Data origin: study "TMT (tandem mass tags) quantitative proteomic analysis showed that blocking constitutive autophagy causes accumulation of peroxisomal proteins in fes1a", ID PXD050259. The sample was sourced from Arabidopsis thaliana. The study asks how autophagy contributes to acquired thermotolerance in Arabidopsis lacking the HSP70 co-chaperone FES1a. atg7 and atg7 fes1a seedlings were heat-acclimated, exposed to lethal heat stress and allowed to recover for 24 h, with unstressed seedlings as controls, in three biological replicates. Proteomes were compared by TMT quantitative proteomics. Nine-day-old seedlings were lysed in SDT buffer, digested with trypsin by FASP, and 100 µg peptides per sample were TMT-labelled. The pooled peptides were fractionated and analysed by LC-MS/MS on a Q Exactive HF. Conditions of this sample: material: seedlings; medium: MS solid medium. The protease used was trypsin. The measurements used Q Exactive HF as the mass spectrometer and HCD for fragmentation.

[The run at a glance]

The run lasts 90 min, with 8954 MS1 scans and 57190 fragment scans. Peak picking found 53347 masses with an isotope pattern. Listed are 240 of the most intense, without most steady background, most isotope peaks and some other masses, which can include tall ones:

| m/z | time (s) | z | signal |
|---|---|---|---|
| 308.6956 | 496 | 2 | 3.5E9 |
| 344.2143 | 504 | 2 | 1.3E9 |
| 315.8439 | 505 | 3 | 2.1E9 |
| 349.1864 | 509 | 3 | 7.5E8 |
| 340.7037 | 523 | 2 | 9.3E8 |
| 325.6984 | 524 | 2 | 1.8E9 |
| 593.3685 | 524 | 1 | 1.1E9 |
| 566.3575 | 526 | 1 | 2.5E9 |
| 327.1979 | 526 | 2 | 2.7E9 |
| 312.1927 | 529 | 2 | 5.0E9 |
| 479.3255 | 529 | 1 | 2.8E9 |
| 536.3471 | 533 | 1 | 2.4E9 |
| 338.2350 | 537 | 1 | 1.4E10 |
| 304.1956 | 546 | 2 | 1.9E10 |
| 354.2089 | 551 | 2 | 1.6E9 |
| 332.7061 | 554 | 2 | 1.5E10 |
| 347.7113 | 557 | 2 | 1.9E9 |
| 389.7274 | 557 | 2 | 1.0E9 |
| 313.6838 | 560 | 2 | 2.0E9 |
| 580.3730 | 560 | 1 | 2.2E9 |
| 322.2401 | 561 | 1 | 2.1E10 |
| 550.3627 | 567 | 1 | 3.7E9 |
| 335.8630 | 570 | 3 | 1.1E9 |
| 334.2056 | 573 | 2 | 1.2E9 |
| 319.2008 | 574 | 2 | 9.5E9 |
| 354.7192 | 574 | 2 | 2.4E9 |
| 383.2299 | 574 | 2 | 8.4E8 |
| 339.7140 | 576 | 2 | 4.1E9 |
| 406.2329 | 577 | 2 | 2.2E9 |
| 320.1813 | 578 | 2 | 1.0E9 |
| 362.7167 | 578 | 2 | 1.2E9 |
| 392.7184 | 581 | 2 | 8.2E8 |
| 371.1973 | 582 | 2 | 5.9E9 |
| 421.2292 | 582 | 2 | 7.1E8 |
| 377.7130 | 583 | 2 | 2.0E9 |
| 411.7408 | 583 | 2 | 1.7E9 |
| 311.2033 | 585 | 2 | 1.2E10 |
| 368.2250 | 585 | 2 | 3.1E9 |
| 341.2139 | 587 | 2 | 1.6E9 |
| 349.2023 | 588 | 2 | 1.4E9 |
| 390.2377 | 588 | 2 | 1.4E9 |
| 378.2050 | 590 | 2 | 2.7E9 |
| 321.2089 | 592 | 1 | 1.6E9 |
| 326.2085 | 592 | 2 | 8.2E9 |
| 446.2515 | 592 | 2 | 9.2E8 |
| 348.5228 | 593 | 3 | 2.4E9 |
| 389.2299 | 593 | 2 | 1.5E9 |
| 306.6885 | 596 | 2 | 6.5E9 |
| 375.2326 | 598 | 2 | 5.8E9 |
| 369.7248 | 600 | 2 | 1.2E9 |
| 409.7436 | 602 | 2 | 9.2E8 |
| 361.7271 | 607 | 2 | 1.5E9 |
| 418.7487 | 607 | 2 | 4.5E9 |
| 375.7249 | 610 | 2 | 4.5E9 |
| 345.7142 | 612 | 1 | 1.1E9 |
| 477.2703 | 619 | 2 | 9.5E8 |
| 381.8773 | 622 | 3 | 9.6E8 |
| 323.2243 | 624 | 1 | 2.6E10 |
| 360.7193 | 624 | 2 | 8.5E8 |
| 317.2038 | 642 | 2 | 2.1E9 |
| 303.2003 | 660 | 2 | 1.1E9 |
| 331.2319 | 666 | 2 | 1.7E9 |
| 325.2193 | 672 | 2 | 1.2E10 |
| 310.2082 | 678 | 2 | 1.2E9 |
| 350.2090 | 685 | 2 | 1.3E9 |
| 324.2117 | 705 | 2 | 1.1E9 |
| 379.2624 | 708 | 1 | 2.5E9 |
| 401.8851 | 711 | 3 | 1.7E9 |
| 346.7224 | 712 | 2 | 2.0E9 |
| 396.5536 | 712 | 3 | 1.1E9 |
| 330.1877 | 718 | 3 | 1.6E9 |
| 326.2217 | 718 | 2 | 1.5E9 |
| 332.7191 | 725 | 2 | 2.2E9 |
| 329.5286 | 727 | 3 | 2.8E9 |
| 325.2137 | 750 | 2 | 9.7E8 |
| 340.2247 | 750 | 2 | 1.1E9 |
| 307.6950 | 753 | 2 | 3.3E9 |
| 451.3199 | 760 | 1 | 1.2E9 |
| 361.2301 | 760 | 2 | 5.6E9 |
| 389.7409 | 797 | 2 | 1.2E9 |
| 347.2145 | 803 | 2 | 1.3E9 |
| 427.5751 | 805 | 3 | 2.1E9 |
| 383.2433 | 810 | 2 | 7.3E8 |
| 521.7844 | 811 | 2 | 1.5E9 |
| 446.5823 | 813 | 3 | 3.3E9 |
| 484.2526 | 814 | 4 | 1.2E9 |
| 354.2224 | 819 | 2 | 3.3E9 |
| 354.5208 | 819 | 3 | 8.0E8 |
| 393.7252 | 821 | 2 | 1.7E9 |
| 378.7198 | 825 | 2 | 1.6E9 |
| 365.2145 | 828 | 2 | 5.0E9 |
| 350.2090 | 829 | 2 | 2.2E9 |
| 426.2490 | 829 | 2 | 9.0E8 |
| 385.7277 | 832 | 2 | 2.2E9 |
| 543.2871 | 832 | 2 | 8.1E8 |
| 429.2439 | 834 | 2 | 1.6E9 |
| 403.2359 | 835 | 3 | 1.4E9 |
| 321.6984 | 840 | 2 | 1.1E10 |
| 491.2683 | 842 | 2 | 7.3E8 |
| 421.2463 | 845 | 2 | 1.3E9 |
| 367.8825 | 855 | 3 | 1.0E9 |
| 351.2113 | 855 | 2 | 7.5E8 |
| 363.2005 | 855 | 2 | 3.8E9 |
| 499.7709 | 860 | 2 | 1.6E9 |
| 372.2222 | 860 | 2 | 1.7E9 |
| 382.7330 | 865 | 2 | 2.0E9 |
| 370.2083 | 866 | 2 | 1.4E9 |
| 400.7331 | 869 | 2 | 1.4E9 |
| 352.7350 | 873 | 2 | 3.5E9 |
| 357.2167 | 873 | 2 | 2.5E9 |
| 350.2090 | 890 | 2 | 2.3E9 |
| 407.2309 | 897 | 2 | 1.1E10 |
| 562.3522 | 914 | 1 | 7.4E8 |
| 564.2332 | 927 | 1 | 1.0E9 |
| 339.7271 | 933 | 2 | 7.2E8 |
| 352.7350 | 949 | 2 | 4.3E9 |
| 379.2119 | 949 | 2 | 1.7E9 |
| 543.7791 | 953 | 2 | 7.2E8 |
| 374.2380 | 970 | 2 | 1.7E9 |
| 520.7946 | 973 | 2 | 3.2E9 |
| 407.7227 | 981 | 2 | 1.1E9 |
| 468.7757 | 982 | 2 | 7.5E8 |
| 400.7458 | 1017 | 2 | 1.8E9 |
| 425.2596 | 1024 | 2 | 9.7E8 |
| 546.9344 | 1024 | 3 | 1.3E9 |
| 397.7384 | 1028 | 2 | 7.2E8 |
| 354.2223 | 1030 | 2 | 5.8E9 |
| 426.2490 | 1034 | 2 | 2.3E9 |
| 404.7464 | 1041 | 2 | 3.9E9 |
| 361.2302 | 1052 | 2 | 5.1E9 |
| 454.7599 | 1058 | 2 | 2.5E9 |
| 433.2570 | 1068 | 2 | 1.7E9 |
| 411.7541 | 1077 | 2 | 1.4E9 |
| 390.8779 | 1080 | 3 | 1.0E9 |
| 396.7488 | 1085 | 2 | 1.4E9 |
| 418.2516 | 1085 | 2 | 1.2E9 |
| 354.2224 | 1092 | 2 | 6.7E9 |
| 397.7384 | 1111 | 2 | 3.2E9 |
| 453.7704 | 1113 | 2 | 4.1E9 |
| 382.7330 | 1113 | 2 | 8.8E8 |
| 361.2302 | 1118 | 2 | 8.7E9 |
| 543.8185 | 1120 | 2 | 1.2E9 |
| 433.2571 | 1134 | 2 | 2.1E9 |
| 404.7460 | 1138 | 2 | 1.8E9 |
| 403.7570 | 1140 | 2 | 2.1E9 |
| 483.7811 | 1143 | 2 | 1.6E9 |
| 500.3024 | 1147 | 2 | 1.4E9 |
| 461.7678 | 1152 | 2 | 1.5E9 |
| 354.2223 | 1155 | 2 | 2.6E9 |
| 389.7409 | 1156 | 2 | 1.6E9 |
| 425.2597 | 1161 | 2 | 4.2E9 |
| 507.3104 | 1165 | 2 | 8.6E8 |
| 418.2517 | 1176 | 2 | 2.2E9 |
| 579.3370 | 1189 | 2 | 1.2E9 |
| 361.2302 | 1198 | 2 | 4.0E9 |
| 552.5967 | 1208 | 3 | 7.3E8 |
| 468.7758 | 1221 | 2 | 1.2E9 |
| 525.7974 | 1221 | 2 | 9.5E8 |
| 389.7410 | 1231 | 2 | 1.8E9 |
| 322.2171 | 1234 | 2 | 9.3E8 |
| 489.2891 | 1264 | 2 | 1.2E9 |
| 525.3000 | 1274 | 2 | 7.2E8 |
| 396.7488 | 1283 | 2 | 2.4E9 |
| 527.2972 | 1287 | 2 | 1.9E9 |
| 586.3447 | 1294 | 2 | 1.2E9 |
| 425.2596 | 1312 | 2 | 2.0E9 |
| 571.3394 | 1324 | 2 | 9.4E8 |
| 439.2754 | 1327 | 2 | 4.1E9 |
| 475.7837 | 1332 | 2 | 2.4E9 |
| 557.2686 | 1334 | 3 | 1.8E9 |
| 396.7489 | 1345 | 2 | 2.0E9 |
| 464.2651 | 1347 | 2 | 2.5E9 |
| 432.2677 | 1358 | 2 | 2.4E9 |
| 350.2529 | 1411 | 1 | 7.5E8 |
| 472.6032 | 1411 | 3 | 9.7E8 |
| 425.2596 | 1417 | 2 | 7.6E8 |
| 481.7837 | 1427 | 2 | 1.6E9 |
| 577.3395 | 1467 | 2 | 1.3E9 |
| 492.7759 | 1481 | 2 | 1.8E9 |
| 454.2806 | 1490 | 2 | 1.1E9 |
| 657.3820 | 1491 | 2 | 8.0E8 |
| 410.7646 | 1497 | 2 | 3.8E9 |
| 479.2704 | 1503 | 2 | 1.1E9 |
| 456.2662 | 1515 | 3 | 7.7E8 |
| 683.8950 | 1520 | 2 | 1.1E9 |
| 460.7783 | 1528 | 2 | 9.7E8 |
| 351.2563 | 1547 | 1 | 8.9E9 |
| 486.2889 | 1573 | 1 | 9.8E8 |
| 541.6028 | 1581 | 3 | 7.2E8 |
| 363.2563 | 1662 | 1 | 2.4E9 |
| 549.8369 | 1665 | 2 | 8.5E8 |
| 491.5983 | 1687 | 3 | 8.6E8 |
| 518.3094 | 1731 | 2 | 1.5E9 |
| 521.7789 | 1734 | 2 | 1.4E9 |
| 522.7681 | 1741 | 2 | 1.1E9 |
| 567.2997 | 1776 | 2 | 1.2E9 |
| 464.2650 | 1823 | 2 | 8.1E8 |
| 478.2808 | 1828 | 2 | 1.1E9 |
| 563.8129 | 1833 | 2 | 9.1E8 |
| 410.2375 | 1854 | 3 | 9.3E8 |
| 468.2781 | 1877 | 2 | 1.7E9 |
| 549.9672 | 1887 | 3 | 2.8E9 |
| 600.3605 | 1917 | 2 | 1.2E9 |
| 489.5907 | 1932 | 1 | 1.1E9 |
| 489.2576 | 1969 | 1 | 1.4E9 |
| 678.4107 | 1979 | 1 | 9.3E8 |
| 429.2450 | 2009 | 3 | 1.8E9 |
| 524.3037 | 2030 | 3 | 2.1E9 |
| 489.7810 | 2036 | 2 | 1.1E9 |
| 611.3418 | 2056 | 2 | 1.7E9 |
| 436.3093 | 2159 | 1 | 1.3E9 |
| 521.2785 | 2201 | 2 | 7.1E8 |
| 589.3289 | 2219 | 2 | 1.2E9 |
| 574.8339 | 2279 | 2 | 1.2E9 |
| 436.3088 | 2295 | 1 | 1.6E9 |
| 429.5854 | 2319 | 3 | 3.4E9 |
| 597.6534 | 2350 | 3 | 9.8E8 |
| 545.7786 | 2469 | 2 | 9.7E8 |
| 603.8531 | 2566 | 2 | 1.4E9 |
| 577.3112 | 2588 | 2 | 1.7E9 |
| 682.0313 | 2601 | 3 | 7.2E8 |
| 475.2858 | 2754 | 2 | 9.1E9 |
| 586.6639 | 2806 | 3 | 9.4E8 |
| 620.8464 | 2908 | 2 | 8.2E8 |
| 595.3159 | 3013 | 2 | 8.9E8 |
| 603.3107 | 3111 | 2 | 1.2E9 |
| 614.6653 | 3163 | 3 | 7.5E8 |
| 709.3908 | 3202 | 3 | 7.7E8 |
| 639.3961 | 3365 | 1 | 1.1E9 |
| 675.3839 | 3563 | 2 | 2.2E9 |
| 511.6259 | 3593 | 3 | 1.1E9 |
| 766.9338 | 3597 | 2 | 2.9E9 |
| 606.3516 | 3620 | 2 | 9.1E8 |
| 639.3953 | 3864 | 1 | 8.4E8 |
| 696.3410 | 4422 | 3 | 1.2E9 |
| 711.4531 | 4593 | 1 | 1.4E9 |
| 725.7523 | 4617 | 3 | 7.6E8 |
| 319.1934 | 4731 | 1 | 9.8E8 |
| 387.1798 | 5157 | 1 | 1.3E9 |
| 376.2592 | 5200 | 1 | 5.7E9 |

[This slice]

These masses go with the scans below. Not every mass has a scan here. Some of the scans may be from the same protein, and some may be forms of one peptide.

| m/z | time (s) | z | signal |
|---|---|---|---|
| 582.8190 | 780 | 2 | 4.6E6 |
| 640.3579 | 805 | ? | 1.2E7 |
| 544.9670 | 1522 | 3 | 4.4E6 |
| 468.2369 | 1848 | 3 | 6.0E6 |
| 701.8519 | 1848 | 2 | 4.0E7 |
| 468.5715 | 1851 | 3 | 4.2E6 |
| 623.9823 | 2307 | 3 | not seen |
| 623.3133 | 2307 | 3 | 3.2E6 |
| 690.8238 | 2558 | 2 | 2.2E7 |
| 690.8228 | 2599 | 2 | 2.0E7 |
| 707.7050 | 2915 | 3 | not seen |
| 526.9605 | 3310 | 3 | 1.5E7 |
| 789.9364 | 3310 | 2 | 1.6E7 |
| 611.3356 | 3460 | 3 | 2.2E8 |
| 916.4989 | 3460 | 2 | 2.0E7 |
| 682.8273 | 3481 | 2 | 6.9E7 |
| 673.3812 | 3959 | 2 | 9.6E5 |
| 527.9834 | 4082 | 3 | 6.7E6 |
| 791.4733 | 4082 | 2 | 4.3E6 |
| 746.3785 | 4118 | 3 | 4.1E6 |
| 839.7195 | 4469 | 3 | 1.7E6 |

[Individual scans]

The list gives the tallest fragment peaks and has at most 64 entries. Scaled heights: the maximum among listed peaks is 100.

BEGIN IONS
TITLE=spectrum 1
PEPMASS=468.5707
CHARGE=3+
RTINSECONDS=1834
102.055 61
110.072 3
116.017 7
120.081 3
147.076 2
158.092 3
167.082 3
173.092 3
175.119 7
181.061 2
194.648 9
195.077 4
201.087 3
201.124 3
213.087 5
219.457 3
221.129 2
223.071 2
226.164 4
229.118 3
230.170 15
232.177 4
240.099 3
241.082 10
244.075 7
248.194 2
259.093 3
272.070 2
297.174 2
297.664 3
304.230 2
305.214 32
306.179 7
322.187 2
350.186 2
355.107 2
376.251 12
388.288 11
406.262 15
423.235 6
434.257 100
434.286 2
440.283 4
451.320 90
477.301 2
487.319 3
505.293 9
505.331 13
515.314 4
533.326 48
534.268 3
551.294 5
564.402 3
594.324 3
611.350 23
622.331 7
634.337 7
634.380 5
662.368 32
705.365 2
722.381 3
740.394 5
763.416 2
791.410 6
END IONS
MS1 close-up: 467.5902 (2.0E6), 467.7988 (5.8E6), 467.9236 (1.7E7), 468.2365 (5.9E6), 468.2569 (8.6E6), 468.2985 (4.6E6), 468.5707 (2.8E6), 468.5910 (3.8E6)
Leading candidate: (+304.21)-AEEM(+15.99)AQTFR selected as M+1
Conf.: 0.90
Protein: Small ribosomal subunit protein bS1c (RPS1, Q93VC7)
Ions assigned:
imm. E 102.055
imm. F 120.081
y1-NH3 158.092
y1 175.119
cleaved tag 305.214
y2 322.187
b1 376.251
y3 423.235
a2 477.301
b2 505.293
y4-NH3 534.268
y4 551.294
y5 622.331
b3 634.337
y6-CH4SO 705.365

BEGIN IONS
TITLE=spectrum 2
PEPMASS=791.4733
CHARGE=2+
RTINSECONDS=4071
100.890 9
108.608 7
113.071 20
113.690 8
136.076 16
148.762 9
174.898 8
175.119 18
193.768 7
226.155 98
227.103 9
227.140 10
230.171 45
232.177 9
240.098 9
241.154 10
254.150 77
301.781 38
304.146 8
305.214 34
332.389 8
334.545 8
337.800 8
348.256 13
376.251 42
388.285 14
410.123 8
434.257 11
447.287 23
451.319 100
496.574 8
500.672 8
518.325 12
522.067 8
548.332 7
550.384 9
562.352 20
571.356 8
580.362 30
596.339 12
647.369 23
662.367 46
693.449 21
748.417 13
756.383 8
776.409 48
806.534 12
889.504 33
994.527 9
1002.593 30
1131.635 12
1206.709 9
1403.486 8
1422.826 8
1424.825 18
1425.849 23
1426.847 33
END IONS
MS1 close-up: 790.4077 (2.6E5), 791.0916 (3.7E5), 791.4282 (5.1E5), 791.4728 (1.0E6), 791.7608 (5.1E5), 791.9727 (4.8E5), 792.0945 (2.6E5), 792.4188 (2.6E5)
Leading candidate: (+304.21)-AAAEELLEK(+304.21)
Conf.: 0.99
Protein: Small ribosomal subunit protein bS1c (RPS1, Q93VC7)
Ions assigned:
cleaved tag 305.214
a1 348.256
b1 376.251
b2 447.287
y1 451.319
b3 518.325
y2-H2O 562.352
y2 580.362
b4 647.369
y3 693.449
a5 748.417
b5 776.409
y4 806.534
b6 889.504
b7 1002.593
b8 1131.635
y8 1206.709

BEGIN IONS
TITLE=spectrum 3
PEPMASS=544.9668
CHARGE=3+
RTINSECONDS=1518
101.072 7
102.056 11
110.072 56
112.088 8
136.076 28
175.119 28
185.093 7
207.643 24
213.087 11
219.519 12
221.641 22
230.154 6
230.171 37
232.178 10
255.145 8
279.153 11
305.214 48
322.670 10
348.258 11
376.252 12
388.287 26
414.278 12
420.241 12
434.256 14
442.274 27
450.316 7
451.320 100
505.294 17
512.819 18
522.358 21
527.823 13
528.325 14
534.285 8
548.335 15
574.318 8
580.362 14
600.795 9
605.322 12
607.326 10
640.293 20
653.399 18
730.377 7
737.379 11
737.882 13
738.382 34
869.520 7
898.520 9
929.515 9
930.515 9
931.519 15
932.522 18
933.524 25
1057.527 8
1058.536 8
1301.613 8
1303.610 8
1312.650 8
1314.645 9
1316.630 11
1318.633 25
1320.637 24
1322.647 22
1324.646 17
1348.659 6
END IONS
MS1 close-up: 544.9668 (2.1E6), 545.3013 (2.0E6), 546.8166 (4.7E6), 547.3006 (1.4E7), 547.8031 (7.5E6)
Leading candidate: (+304.21)-DNAYREEK(+304.21)
Conf.: 0.75
Protein: Kinesin-like protein KIN-7K, chloroplastic (KIN7K, F4J8L3), if the peptide is right
Ions assigned:
imm. E 102.056
imm. R-NH3 112.088
imm. Y 136.076
cleaved tag 305.214
b1 420.241
y1 451.320
b2 534.285
y2 580.362
b3 605.322
y7++ 607.326

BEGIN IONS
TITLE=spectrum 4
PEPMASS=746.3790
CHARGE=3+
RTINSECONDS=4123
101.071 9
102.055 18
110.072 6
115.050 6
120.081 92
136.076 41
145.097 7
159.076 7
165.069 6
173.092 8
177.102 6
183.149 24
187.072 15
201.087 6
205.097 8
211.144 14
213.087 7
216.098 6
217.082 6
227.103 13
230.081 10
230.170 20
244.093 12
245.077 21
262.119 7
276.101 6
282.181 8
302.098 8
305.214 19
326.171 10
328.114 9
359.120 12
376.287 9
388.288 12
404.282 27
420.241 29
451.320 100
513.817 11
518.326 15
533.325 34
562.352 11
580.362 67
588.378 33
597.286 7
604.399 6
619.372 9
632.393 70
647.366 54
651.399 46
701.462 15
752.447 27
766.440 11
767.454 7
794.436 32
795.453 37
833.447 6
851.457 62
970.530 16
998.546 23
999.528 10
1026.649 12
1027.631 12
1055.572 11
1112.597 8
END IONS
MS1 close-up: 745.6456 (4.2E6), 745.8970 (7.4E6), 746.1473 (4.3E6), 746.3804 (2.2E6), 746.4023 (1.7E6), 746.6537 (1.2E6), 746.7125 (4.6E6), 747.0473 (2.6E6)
Leading candidate: (+304.21)-VNEFGFGGEDETAEK(+304.21)
Conf.: 0.99
Protein: Transmembrane CLPTM1 family protein (At5g23575, A0A5S9Y6K4)
Ions assigned:
imm. E 102.055
internal GG 115.050
imm. F 120.081
internal TA-CO 145.097
internal GE-CO 159.076
internal TA 173.092
internal FG-CO 177.102
internal GE 187.072
internal AE 201.087
internal FG 205.097
internal NE-CO 216.098
internal ED-CO 217.082
internal NE 244.093
internal ED 245.077
internal GFG 262.119
internal GED 302.098
cleaved tag 305.214
internal GGED 359.120
a1 376.287
b1 404.282
y1 451.320
b2 518.326
y2-H2O 562.352
y2 580.362
a3 619.372
b3 647.366
y3 651.399
y4 752.447
a4 766.440
b4 794.436
b5-H2O 833.447
b5 851.457

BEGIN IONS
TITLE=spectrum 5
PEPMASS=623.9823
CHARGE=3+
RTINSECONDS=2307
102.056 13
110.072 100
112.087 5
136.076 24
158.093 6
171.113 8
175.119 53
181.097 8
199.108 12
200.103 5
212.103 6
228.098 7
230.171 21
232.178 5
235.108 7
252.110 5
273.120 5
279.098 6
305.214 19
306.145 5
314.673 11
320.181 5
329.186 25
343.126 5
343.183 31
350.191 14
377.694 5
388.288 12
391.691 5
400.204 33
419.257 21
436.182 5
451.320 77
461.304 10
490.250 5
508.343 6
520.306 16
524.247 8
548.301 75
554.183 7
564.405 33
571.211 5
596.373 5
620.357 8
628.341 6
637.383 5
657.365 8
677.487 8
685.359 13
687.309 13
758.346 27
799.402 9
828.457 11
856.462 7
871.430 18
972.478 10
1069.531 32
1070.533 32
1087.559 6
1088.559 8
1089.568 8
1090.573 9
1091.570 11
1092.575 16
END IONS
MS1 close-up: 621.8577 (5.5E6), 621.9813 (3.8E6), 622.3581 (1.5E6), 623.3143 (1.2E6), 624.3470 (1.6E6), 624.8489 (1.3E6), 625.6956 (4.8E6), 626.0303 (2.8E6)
Leading candidate: (+304.21)-NEHNPTIAYAYDR selected as M+2
Conf.: 0.99
Protein: Kinesin-like protein KIN-7K, chloroplastic (KIN7K, F4J8L3)
Ions assigned:
imm. E 102.056
imm. H 110.072
imm. R-NH3 112.087
imm. Y 136.076
y1-NH3 158.093
internal PT-CO 171.113
y1 175.119
internal PT-H2O 181.097
internal PT 199.108
internal NP 212.103
internal AY 235.108
internal HN 252.110
y2-NH3 273.120
internal YD 279.098
cleaved tag 305.214
internal AYA 306.145
b3++ 343.183
b4-NH3++ 391.691
b4++ 400.204
b1 419.257
y3-NH3 436.182
b6-H2O++ 490.250
a2 520.306
y4 524.247
b2 548.301
a3 657.365
b3 685.359
y5 687.309
y6 758.346
b4 799.402
y7 871.430
y8 972.478
y9 1069.531
y9 13C 1070.533
b7-H2O 1092.575

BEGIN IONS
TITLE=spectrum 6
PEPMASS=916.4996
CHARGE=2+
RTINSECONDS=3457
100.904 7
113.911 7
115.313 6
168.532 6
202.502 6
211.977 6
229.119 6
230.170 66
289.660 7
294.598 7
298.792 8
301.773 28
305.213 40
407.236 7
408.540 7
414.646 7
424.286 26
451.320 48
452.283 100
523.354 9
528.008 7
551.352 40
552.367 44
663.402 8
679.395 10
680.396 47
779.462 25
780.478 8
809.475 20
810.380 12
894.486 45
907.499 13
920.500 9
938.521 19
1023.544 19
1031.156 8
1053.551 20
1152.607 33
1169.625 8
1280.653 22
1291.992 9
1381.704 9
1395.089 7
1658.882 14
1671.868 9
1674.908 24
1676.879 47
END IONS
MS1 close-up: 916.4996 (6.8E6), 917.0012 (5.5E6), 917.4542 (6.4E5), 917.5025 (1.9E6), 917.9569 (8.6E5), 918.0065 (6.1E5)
Leading candidate: (+304.21)-FVEVDEEQTK(+304.21)
Conf.: 0.99
Protein: Small ribosomal subunit protein bS1c (RPS1, Q93VC7)
Ions assigned:
internal VE 229.119
cleaved tag 305.213
a1 424.286
y1 451.320
b1 452.283
a2 523.354
b2 551.352
y2 552.367
y3-NH3 663.402
b3 680.396
b4 779.462
y4 809.475
b5 894.486
precursor-H2O++ 907.499
y5-H2O 920.500
y5 938.521
b6 1023.544
y6 1053.551
y7 1152.607
b8 1280.653
b9 1381.704

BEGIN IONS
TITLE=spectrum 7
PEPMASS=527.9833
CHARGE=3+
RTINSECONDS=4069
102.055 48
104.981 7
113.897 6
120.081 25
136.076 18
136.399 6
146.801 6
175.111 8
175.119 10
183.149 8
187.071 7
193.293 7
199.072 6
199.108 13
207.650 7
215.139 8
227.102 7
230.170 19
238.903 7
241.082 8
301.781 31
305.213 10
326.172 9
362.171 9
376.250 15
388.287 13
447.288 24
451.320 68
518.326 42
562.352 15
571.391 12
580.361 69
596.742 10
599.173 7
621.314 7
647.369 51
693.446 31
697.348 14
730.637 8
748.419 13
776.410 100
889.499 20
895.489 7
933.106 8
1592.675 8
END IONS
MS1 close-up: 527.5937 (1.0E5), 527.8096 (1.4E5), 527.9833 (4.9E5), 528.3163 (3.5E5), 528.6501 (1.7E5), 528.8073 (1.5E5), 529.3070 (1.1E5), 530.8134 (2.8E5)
Same neutral mass as scan 2, in a different charge state and at about the same time. The peaks in common include scan 2's b2, b3, b4, b5, b6, y1, y2 and y3.
Leading candidate: (+304.21)-AAAEELLEK(+304.21)
Conf.: 0.99
Protein: Small ribosomal subunit protein bS1c (RPS1, Q93VC7)
Ions assigned:
imm. E 102.055
cleaved tag 305.213
b1 376.250
b2 447.288
y1 451.320
b3 518.326
y2-H2O 562.352
y2 580.361
b4 647.369
y3 693.446
a5 748.419
b5 776.410
b6 889.499

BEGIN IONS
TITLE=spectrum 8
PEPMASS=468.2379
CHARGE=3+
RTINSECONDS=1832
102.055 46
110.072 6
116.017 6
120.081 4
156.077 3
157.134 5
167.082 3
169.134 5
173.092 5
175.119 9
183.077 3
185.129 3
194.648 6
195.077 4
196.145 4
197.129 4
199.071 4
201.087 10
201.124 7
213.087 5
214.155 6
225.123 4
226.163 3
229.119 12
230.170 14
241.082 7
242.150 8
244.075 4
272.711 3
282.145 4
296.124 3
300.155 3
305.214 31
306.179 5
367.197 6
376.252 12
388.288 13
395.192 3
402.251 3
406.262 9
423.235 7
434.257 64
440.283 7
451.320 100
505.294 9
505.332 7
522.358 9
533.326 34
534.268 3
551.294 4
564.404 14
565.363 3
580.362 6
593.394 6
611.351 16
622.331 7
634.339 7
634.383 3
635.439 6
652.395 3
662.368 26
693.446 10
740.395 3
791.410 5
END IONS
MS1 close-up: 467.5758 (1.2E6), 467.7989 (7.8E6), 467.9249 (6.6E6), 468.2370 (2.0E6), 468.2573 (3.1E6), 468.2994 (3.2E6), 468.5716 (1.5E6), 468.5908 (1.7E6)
Leading candidate: (+304.21)-AEEM(+15.99)AQTFR
Conf.: 0.90
Protein: Small ribosomal subunit protein bS1c (RPS1, Q93VC7)
Ions assigned:
imm. E 102.055
imm. F 120.081
y1 175.119
cleaved tag 305.214
b1 376.252
y3 423.235
b2 505.294
y4-NH3 534.268
y4 551.294
y5 622.331
b3 634.339

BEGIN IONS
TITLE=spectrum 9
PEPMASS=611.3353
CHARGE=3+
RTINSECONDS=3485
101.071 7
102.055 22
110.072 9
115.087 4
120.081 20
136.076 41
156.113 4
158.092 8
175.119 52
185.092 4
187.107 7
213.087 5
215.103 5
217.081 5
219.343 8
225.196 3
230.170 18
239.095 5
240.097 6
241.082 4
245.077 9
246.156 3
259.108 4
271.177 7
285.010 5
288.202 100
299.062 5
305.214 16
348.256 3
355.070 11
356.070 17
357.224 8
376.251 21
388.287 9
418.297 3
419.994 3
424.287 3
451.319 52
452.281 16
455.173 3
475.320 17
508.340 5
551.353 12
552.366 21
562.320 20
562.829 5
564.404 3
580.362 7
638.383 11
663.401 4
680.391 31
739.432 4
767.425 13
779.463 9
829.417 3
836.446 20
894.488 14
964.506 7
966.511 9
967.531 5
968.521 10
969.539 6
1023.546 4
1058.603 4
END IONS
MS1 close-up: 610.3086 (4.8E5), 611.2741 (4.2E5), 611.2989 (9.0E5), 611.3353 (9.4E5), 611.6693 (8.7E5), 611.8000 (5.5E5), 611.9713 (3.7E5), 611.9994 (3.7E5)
Same neutral mass as scan 6, at another charge and at about the same time. Shared peaks include that scan's b1, b2, b3, b4, b5, y1 and y2.
Leading candidate: (+304.21)-FVEVDEEQTK(+304.21)
Conf.: 0.99
Protein: Small ribosomal subunit protein bS1c (RPS1, Q93VC7)
Ions assigned:
imm. Q 101.071
imm. E 102.055
imm. F 120.081
cleaved tag 305.214
a1 424.287
y1 451.319
b1 452.281
b2 551.353
y2 552.366
y3-NH3 663.401
b3 680.391
b4 779.463
b5 894.488

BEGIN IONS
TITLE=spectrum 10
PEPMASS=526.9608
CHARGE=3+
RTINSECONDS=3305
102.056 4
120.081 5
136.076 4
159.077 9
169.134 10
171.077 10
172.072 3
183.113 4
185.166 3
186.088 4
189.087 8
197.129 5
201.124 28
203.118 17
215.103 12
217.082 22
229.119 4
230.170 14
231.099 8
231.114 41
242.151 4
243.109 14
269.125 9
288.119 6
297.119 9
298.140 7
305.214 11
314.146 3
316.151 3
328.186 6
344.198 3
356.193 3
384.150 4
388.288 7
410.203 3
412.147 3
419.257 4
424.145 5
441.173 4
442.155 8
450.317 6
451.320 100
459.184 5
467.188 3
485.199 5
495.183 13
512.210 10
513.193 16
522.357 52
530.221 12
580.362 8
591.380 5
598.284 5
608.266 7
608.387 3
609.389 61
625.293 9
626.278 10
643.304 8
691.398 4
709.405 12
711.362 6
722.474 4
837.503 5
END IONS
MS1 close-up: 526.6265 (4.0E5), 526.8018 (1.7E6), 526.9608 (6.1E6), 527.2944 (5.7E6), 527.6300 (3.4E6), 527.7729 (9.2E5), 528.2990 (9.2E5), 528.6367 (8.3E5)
Leading candidate: TDANGALVDISAK(+304.21)
Conf.: 0.99
Protein: Small ribosomal subunit protein bS1c (RPS1, Q93VC7)
Ions assigned:
internal SA 159.077
internal NG 172.072
internal IS-H2O 183.113
internal AN 186.088
a2 189.087
internal IS 201.124
internal VD 215.103
b2 217.082
internal DI 229.119
internal GAL 242.151
internal ANG 243.109
b3 288.119
internal DIS-H2O 298.140
cleaved tag 305.214
internal ANGA 314.146
internal DIS 316.151
internal LVD 328.186
internal NGAL 356.193
b4-H2O 384.150
y5++ 419.257
b5-H2O 441.173
b5-NH3 442.155
y1 451.320
b5 459.184
b6-H2O 512.210
b6-NH3 513.193
y2 522.357
b6 530.221
y3-H2O 591.380
y3 609.389
b7-H2O 625.293
b7-NH3 626.278
b7 643.304
y4 722.474
y5 837.503

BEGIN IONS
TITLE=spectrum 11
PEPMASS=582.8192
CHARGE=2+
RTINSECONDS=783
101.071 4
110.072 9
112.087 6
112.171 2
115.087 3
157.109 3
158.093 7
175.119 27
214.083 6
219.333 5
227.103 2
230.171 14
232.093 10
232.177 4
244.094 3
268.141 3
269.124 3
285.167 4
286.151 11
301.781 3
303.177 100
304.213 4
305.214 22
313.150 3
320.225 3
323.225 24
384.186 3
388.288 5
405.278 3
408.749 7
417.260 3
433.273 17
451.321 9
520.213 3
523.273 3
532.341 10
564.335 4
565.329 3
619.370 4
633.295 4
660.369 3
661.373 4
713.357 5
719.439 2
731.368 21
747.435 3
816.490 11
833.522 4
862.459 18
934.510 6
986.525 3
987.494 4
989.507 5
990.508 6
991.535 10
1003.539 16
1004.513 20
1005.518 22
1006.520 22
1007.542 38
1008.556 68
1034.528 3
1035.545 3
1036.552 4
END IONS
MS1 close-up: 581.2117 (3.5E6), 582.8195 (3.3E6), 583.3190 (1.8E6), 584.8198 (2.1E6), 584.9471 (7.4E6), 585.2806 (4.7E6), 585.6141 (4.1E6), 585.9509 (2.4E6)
Leading candidate: (+304.21)-QVSQDQR
Conf.: 0.99
Protein: Protein IWS1 homolog 1 (IWS1, F4ICK8)
Ions assigned:
imm. Q 101.071
imm. R-NH3 112.087
y1-H2O 157.109
y1-NH3 158.093
y1 175.119
y2-H2O 285.167
y2-NH3 286.151
y2 303.177
cleaved tag 305.214
a1 405.278
b1 433.273
b2 532.341
b3 619.370
y5 633.295
a4 719.439
b4 747.435
b5 862.459

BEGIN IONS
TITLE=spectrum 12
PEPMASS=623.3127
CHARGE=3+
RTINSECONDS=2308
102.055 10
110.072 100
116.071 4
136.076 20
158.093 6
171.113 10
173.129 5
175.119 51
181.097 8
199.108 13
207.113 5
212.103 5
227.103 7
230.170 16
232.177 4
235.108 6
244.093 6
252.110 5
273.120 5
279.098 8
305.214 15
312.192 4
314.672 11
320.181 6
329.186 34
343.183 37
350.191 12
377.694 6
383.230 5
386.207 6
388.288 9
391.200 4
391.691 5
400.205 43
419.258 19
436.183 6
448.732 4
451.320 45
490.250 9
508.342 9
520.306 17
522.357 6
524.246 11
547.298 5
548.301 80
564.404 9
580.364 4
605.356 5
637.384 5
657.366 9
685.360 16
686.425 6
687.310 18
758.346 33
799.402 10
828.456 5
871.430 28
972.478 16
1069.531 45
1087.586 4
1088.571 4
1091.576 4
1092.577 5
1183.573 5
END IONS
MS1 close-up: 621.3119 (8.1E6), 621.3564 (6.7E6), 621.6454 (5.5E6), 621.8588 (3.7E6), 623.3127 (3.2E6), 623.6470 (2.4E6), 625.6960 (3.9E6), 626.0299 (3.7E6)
Leading candidate: (+304.21)-NEHNPTIAYAYDR
Conf.: 0.99
Protein: Kinesin-like protein KIN-7K, chloroplastic (KIN7K, F4J8L3)
Ions assigned:
imm. E 102.055
imm. H 110.072
imm. Y 136.076
y1-NH3 158.093
internal PT-CO 171.113
y1 175.119
internal PT-H2O 181.097
internal PT 199.108
internal AY-CO 207.113
internal NP 212.103
internal AY 235.108
internal HN 252.110
y2-NH3 273.120
internal YD 279.098
cleaved tag 305.214
internal PTI 312.192
b3++ 343.183
internal PTIA 383.230
b4-H2O++ 391.200
b4-NH3++ 391.691
b4++ 400.205
b1 419.258
y3-NH3 436.183
b5++ 448.732
b6-H2O++ 490.250
a2 520.306
y4 524.246
b2 548.301
a3 657.366
b3 685.360
y5 687.310
y6 758.346
b4 799.402
y7 871.430
y8 972.478
y9 1069.531
b7-H2O 1092.577
y10 1183.573

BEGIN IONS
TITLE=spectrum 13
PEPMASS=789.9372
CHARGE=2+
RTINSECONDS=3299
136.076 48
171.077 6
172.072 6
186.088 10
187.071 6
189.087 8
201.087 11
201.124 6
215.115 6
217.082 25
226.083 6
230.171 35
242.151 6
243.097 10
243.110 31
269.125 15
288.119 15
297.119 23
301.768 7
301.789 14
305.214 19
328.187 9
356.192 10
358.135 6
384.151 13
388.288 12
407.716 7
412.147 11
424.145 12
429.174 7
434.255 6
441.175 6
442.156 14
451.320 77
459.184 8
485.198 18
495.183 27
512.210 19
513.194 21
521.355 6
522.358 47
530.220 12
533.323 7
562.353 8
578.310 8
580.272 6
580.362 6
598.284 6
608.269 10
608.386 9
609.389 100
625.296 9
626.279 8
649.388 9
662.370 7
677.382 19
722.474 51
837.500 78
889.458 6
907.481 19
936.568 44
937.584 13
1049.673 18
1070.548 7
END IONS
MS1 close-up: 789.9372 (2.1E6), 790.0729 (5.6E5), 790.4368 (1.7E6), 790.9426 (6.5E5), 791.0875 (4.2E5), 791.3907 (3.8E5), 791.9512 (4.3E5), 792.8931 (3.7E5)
The same neutral mass as scan 10, in a different charge state and at about the same time. The peaks in common include scan 10's b3, b5, b6, y1, y2, y3, y4 and y5.
Leading candidate: TDANGALVDISAK(+304.21)
Conf.: 0.99
Protein: Small ribosomal subunit protein bS1c (RPS1, Q93VC7)
Ions assigned:
internal NG 172.072
internal AN 186.088
internal DA 187.071
a2 189.087
internal IS 201.124
b2 217.082
internal GAL 242.151
internal ANG 243.110
b3 288.119
cleaved tag 305.214
internal LVD 328.187
internal NGAL 356.192
internal DANG 358.135
b4-H2O 384.151
b5-H2O 441.175
b5-NH3 442.156
y1 451.320
b5 459.184
b6-H2O 512.210
b6-NH3 513.194
y2 522.358
b6 530.220
y3 609.389
b7-H2O 625.296
b7-NH3 626.279
y4 722.474
y5 837.500
y6 936.568

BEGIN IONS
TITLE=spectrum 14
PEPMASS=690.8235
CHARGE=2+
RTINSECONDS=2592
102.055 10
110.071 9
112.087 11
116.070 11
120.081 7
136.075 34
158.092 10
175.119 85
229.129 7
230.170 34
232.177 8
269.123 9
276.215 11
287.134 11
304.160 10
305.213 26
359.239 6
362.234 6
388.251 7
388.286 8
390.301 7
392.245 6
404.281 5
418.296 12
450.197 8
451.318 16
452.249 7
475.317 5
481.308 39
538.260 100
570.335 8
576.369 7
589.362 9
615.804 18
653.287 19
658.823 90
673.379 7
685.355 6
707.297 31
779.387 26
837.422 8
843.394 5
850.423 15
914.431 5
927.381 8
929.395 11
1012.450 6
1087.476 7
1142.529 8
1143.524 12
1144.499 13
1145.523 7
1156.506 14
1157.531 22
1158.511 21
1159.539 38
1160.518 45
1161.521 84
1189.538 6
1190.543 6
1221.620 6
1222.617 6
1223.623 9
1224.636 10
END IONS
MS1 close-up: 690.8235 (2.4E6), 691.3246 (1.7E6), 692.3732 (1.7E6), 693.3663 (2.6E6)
Leading candidate: (+304.21)-M(+15.99)FEDAYER
Conf.: 0.99
Protein: Small ribosomal subunit protein bS1c (RPS1, Q93VC7)
Ions assigned:
imm. E 102.055
imm. R-NH3 112.087
imm. F 120.081
imm. Y 136.075
y1-NH3 158.092
y1 175.119
y2-NH3 287.134
y2 304.160
cleaved tag 305.213
y3-NH3 450.197
b1 452.249
y4 538.260
y5 653.287
precursor-CH4SO++ 658.823
b4-CH4SO 779.387
b4 843.394
b5-CH4SO 850.423
b5 914.431
y7 929.395
b7-CH4SO 1142.529

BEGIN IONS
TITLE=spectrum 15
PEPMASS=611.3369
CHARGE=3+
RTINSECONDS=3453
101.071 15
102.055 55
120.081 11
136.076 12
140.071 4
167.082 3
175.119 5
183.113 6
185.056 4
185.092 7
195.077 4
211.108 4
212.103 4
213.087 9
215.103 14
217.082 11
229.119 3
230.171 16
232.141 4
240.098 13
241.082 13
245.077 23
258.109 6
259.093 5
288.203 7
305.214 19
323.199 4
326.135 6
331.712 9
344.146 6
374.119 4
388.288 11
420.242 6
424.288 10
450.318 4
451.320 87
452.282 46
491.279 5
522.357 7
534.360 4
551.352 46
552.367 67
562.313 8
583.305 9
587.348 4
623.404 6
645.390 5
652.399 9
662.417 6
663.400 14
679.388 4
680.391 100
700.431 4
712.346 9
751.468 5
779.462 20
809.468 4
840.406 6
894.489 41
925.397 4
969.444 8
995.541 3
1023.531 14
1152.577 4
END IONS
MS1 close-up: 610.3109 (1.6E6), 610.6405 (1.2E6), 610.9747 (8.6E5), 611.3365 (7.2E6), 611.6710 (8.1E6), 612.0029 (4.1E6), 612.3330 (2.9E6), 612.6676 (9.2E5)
The same neutral mass as scan 6, at another charge and at about the same time. The peaks in common include scan 6's b2, b3, b4, b5, b6, y1, y2 and y4.
Leading candidate: (+304.21)-FVEVDEEQTK(+304.21)
Conf.: 0.99
Protein: Small ribosomal subunit protein bS1c (RPS1, Q93VC7)
Ions assigned:
imm. Q 101.071
imm. E 102.055
imm. F 120.081
internal VE-H2O 211.108
internal VD 215.103
internal DE-CO 217.082
internal VE 229.119
internal EQ-H2O 240.098
internal EE-H2O 241.082
internal DE 245.077
internal EQ 258.109
internal EE 259.093
cleaved tag 305.214
internal EVD-H2O 326.135
y3-H2O++ 331.712
internal EVD 344.146
internal DEE 374.119
a1 424.288
y1 451.320
b1 452.282
y2-H2O 534.360
b2 551.352
y2 552.367
a3 652.399
y3-H2O 662.417
y3-NH3 663.400
b3 680.391
a4 751.468
b4 779.462
y4 809.468
b5 894.489
a6 995.541
b6 1023.531
b7 1152.577

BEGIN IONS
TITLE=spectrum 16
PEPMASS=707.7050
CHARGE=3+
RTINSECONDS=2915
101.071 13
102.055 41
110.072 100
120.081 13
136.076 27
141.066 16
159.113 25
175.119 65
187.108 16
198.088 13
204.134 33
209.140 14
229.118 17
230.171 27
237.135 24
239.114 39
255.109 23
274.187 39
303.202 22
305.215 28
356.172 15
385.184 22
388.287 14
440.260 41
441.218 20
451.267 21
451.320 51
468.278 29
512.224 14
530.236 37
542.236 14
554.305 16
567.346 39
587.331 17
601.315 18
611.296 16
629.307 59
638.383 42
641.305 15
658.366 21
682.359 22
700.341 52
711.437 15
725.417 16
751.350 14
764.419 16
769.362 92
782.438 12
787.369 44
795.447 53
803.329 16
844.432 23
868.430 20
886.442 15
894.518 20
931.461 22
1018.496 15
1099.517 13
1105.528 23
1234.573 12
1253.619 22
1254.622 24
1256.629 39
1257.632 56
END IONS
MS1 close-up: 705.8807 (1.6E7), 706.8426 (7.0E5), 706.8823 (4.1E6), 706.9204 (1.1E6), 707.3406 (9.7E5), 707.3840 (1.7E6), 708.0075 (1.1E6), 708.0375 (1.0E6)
Leading candidate: (+304.21)-YVASGSDDQVIQIHER
Conf.: 0.99
Protein: Protein HIRA (HIRA, Q9LXN4)
Ions assigned:
imm. Q 101.071
imm. E 102.055
imm. H 110.072
imm. Y 136.076
y1 175.119
cleaved tag 305.215
y3 441.218
b1 468.278
y4 554.305
b2 567.346
b3 638.383
y5 682.359
b4 725.417
y14-NH3++ 769.362
b5 782.438
y6 795.447
y7 894.518
b8 1099.517

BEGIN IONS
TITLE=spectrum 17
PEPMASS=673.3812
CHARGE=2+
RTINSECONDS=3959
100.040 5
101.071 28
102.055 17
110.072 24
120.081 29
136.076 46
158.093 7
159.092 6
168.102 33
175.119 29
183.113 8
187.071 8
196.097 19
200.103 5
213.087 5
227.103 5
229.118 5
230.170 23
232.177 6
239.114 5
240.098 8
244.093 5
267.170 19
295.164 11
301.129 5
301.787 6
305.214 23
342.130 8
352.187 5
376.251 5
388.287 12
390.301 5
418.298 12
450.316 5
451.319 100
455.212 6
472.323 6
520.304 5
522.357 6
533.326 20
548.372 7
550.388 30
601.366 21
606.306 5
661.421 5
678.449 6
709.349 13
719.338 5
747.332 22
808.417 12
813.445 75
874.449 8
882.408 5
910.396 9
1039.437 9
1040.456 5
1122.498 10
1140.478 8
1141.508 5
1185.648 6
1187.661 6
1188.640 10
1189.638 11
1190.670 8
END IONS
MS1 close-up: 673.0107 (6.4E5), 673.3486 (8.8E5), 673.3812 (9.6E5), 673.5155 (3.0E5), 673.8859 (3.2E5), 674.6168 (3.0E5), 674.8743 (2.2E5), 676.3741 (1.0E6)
Leading candidate: (+304.21)-IDPDEIIAR
Conf.: 0.90
Protein: Protein IWS1 homolog 1 (IWS1, F4ICK8)
Ions assigned:
imm. E 102.055
y1-NH3 158.093
y1 175.119
cleaved tag 305.214
internal PDE 342.130
a1 390.301
b1 418.298
internal PDEI 455.212
y4 472.323
b2 533.326
y5 601.366
y7 813.445
b5 874.449

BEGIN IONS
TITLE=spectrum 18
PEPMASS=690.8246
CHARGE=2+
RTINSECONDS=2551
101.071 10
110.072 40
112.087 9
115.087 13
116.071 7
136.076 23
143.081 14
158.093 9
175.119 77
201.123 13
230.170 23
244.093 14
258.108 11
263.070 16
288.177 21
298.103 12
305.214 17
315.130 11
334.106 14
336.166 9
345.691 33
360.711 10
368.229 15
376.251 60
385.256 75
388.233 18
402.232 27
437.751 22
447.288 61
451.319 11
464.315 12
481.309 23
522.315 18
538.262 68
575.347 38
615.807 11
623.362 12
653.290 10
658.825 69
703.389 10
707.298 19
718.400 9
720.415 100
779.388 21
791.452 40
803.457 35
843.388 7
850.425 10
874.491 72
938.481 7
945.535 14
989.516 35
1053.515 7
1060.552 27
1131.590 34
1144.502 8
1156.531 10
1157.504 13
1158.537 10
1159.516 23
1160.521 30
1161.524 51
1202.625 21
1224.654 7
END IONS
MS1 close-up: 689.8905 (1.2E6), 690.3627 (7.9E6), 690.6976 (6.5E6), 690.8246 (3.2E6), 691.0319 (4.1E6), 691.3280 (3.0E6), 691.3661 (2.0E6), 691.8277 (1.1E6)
The same precursor as scan 14. Recurring here: that scan's b4, y1, y4 and y5.
Leading candidate: (+304.21)-M(+15.99)FEDAYER
Conf.: 0.90
Protein: Small ribosomal subunit protein bS1c (RPS1, Q93VC7)
Ions assigned:
imm. R-NH3 112.087
imm. Y 136.076
y1-NH3 158.093
y1 175.119
cleaved tag 305.214
y4 538.262
y5 653.290
precursor-CH4SO++ 658.825
b4-CH4SO 779.388
b4 843.388
b5-CH4SO 850.425
Probable co-eluting peptide: (+304.21)-AAQDIAAADM(+15.99)APTHPIR (3+), giving y3 385.256, b2 447.288, y4 522.315, b3 575.347, y5 623.362, y6 720.415, y7 791.452, b5 803.457, b6 874.491, y8 938.481, b7 945.535, y9 1053.515, b9 1131.590

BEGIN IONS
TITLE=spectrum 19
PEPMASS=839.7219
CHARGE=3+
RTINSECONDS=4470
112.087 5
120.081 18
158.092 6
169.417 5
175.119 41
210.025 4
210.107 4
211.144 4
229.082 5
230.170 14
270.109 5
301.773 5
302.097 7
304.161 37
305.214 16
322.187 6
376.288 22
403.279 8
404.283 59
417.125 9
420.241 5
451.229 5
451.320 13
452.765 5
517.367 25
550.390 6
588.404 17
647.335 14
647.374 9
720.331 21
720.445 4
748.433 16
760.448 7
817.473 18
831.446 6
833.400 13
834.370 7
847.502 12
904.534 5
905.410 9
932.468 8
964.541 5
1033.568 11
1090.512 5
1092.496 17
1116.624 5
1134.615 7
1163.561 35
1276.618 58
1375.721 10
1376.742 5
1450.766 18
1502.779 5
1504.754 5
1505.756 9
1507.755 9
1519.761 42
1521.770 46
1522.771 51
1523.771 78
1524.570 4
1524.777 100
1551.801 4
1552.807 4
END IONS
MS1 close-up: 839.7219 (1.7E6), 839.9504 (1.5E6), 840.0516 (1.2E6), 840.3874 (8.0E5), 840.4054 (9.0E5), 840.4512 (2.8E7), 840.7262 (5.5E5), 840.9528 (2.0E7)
Leading candidate: (+304.21)-DLNLGFAM(+15.99)DEGQ(+0.98)ANPGDEFR
Conf.: 0.65
Competing matches: (+304.21)-DLNLGFAM(+15.99)DEGQANPGDEFR selected as M+1 (0.25)
The extra dalton could be deamidation or an isotope peak.
Protein: At1g44820 (At1g44820, Q9LPE9)
Ions assigned under the best match:
imm. R-NH3 112.087
imm. F 120.081
y1-NH3 158.092
y1 175.119
cleaved tag 305.214
y2 322.187
b1 420.241
y3 451.229
y6 720.331
b4 760.448
b5 817.473
y7 834.370
y8 905.410
b6 964.541

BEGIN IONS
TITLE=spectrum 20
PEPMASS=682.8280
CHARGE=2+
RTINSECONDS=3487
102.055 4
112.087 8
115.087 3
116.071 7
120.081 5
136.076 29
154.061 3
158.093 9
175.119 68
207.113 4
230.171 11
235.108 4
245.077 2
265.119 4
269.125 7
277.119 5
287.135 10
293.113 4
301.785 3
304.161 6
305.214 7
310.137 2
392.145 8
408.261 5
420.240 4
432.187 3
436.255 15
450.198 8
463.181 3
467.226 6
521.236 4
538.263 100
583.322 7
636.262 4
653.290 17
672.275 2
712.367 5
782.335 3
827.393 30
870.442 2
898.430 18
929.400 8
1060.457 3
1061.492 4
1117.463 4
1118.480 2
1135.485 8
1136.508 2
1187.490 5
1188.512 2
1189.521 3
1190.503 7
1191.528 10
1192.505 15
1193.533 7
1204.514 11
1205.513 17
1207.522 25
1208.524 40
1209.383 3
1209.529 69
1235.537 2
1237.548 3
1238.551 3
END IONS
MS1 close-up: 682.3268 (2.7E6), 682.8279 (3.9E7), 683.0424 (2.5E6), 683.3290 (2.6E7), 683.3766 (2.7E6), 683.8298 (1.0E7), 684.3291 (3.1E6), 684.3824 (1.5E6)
Relative to scan 14, this peptide measures about 15.99 Da lighter. The peaks in common include that scan's y1, y2, y4, y5 and y7. Shifted by that mass: scan 14's b1 to 436.255, b4 to 827.393, b5 to 898.430.
Leading candidate: (+304.21)-MFEDAYER
Conf.: 0.99
Protein: Small ribosomal subunit protein bS1c (RPS1, Q93VC7)
Ions assigned:
imm. E 102.055
imm. R-NH3 112.087
imm. F 120.081
imm. Y 136.076
y1-NH3 158.093
y1 175.119
internal AY-CO 207.113
internal AY 235.108
internal ED 245.077
internal YE-CO 265.119
internal FE 277.119
y2-NH3 287.135
internal YE 293.113
y2 304.161
cleaved tag 305.214
internal FED 392.145
a1 408.261
b1 436.255
y3-NH3 450.198
internal FEDA 463.181
y3 467.226
y4-NH3 521.236
y4 538.263
b2 583.322
y5-NH3 636.262
y5 653.290
b3 712.367
y6 782.335
b4 827.393
a5 870.442
b5 898.430
y7 929.400
b6 1061.492

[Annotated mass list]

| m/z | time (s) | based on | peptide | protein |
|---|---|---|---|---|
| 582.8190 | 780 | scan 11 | (+304.21)-QVSQDQR | IWS1 |
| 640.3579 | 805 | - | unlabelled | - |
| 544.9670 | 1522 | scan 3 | (+304.21)-DNAYREEK(+304.21) (uncertain) | KIN7K, if the peptide is right |
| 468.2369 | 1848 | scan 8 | (+304.21)-AEEM(+15.99)AQTFR | RPS1 |
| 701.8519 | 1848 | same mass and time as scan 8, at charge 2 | (+304.21)-AEEM(+15.99)AQTFR | RPS1 |
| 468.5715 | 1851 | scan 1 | (+304.21)-AEEM(+15.99)AQTFR selected as M+1 | RPS1 |
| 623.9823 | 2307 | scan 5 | (+304.21)-NEHNPTIAYAYDR selected as M+2 | KIN7K |
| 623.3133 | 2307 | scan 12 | (+304.21)-NEHNPTIAYAYDR | KIN7K |
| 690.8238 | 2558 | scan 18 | (+304.21)-M(+15.99)FEDAYER | RPS1 |
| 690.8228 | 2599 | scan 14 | (+304.21)-M(+15.99)FEDAYER | RPS1 |
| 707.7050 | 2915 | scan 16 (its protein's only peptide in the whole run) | (+304.21)-YVASGSDDQVIQIHER | HIRA (rests on one peptide) |
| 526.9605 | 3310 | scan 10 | TDANGALVDISAK(+304.21) | RPS1 |
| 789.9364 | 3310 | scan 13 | TDANGALVDISAK(+304.21) | RPS1 |
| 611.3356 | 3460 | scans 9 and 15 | (+304.21)-FVEVDEEQTK(+304.21) | RPS1 |
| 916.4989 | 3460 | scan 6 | (+304.21)-FVEVDEEQTK(+304.21) | RPS1 |
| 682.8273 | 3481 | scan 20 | (+304.21)-MFEDAYER | RPS1 |
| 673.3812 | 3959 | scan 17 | (+304.21)-IDPDEIIAR | IWS1 |
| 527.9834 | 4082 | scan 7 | (+304.21)-AAAEELLEK(+304.21) | RPS1 |
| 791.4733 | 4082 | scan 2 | (+304.21)-AAAEELLEK(+304.21) | RPS1 |
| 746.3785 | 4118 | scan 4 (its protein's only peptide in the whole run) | (+304.21)-VNEFGFGGEDETAEK(+304.21) | Transmembrane CLPTM1 family protein (A0A5S9Y6K4) (rests on one peptide) |
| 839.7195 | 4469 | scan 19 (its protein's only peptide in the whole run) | (+304.21)-DLNLGFAM(+15.99)DEGQ(+0.98)ANPGDEFR (uncertain) | At1g44820 (Q9LPE9) (rests on one peptide) |

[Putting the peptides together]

- Scans 1, 2, 6, 7, 8, 9, 10, 13, 14, 15, 18 and 20: 5 peptides of Small ribosomal subunit protein bS1c (RPS1, Q93VC7). These scans cover residues 62-69, 109-121, 222-230, 236-245 and 352-360 of its 416 residues.
- Scans 11 and 17: 2 peptides of Protein IWS1 homolog 1 (IWS1, F4ICK8). These scans cover residues 450-458 and 461-467 of its 502 residues.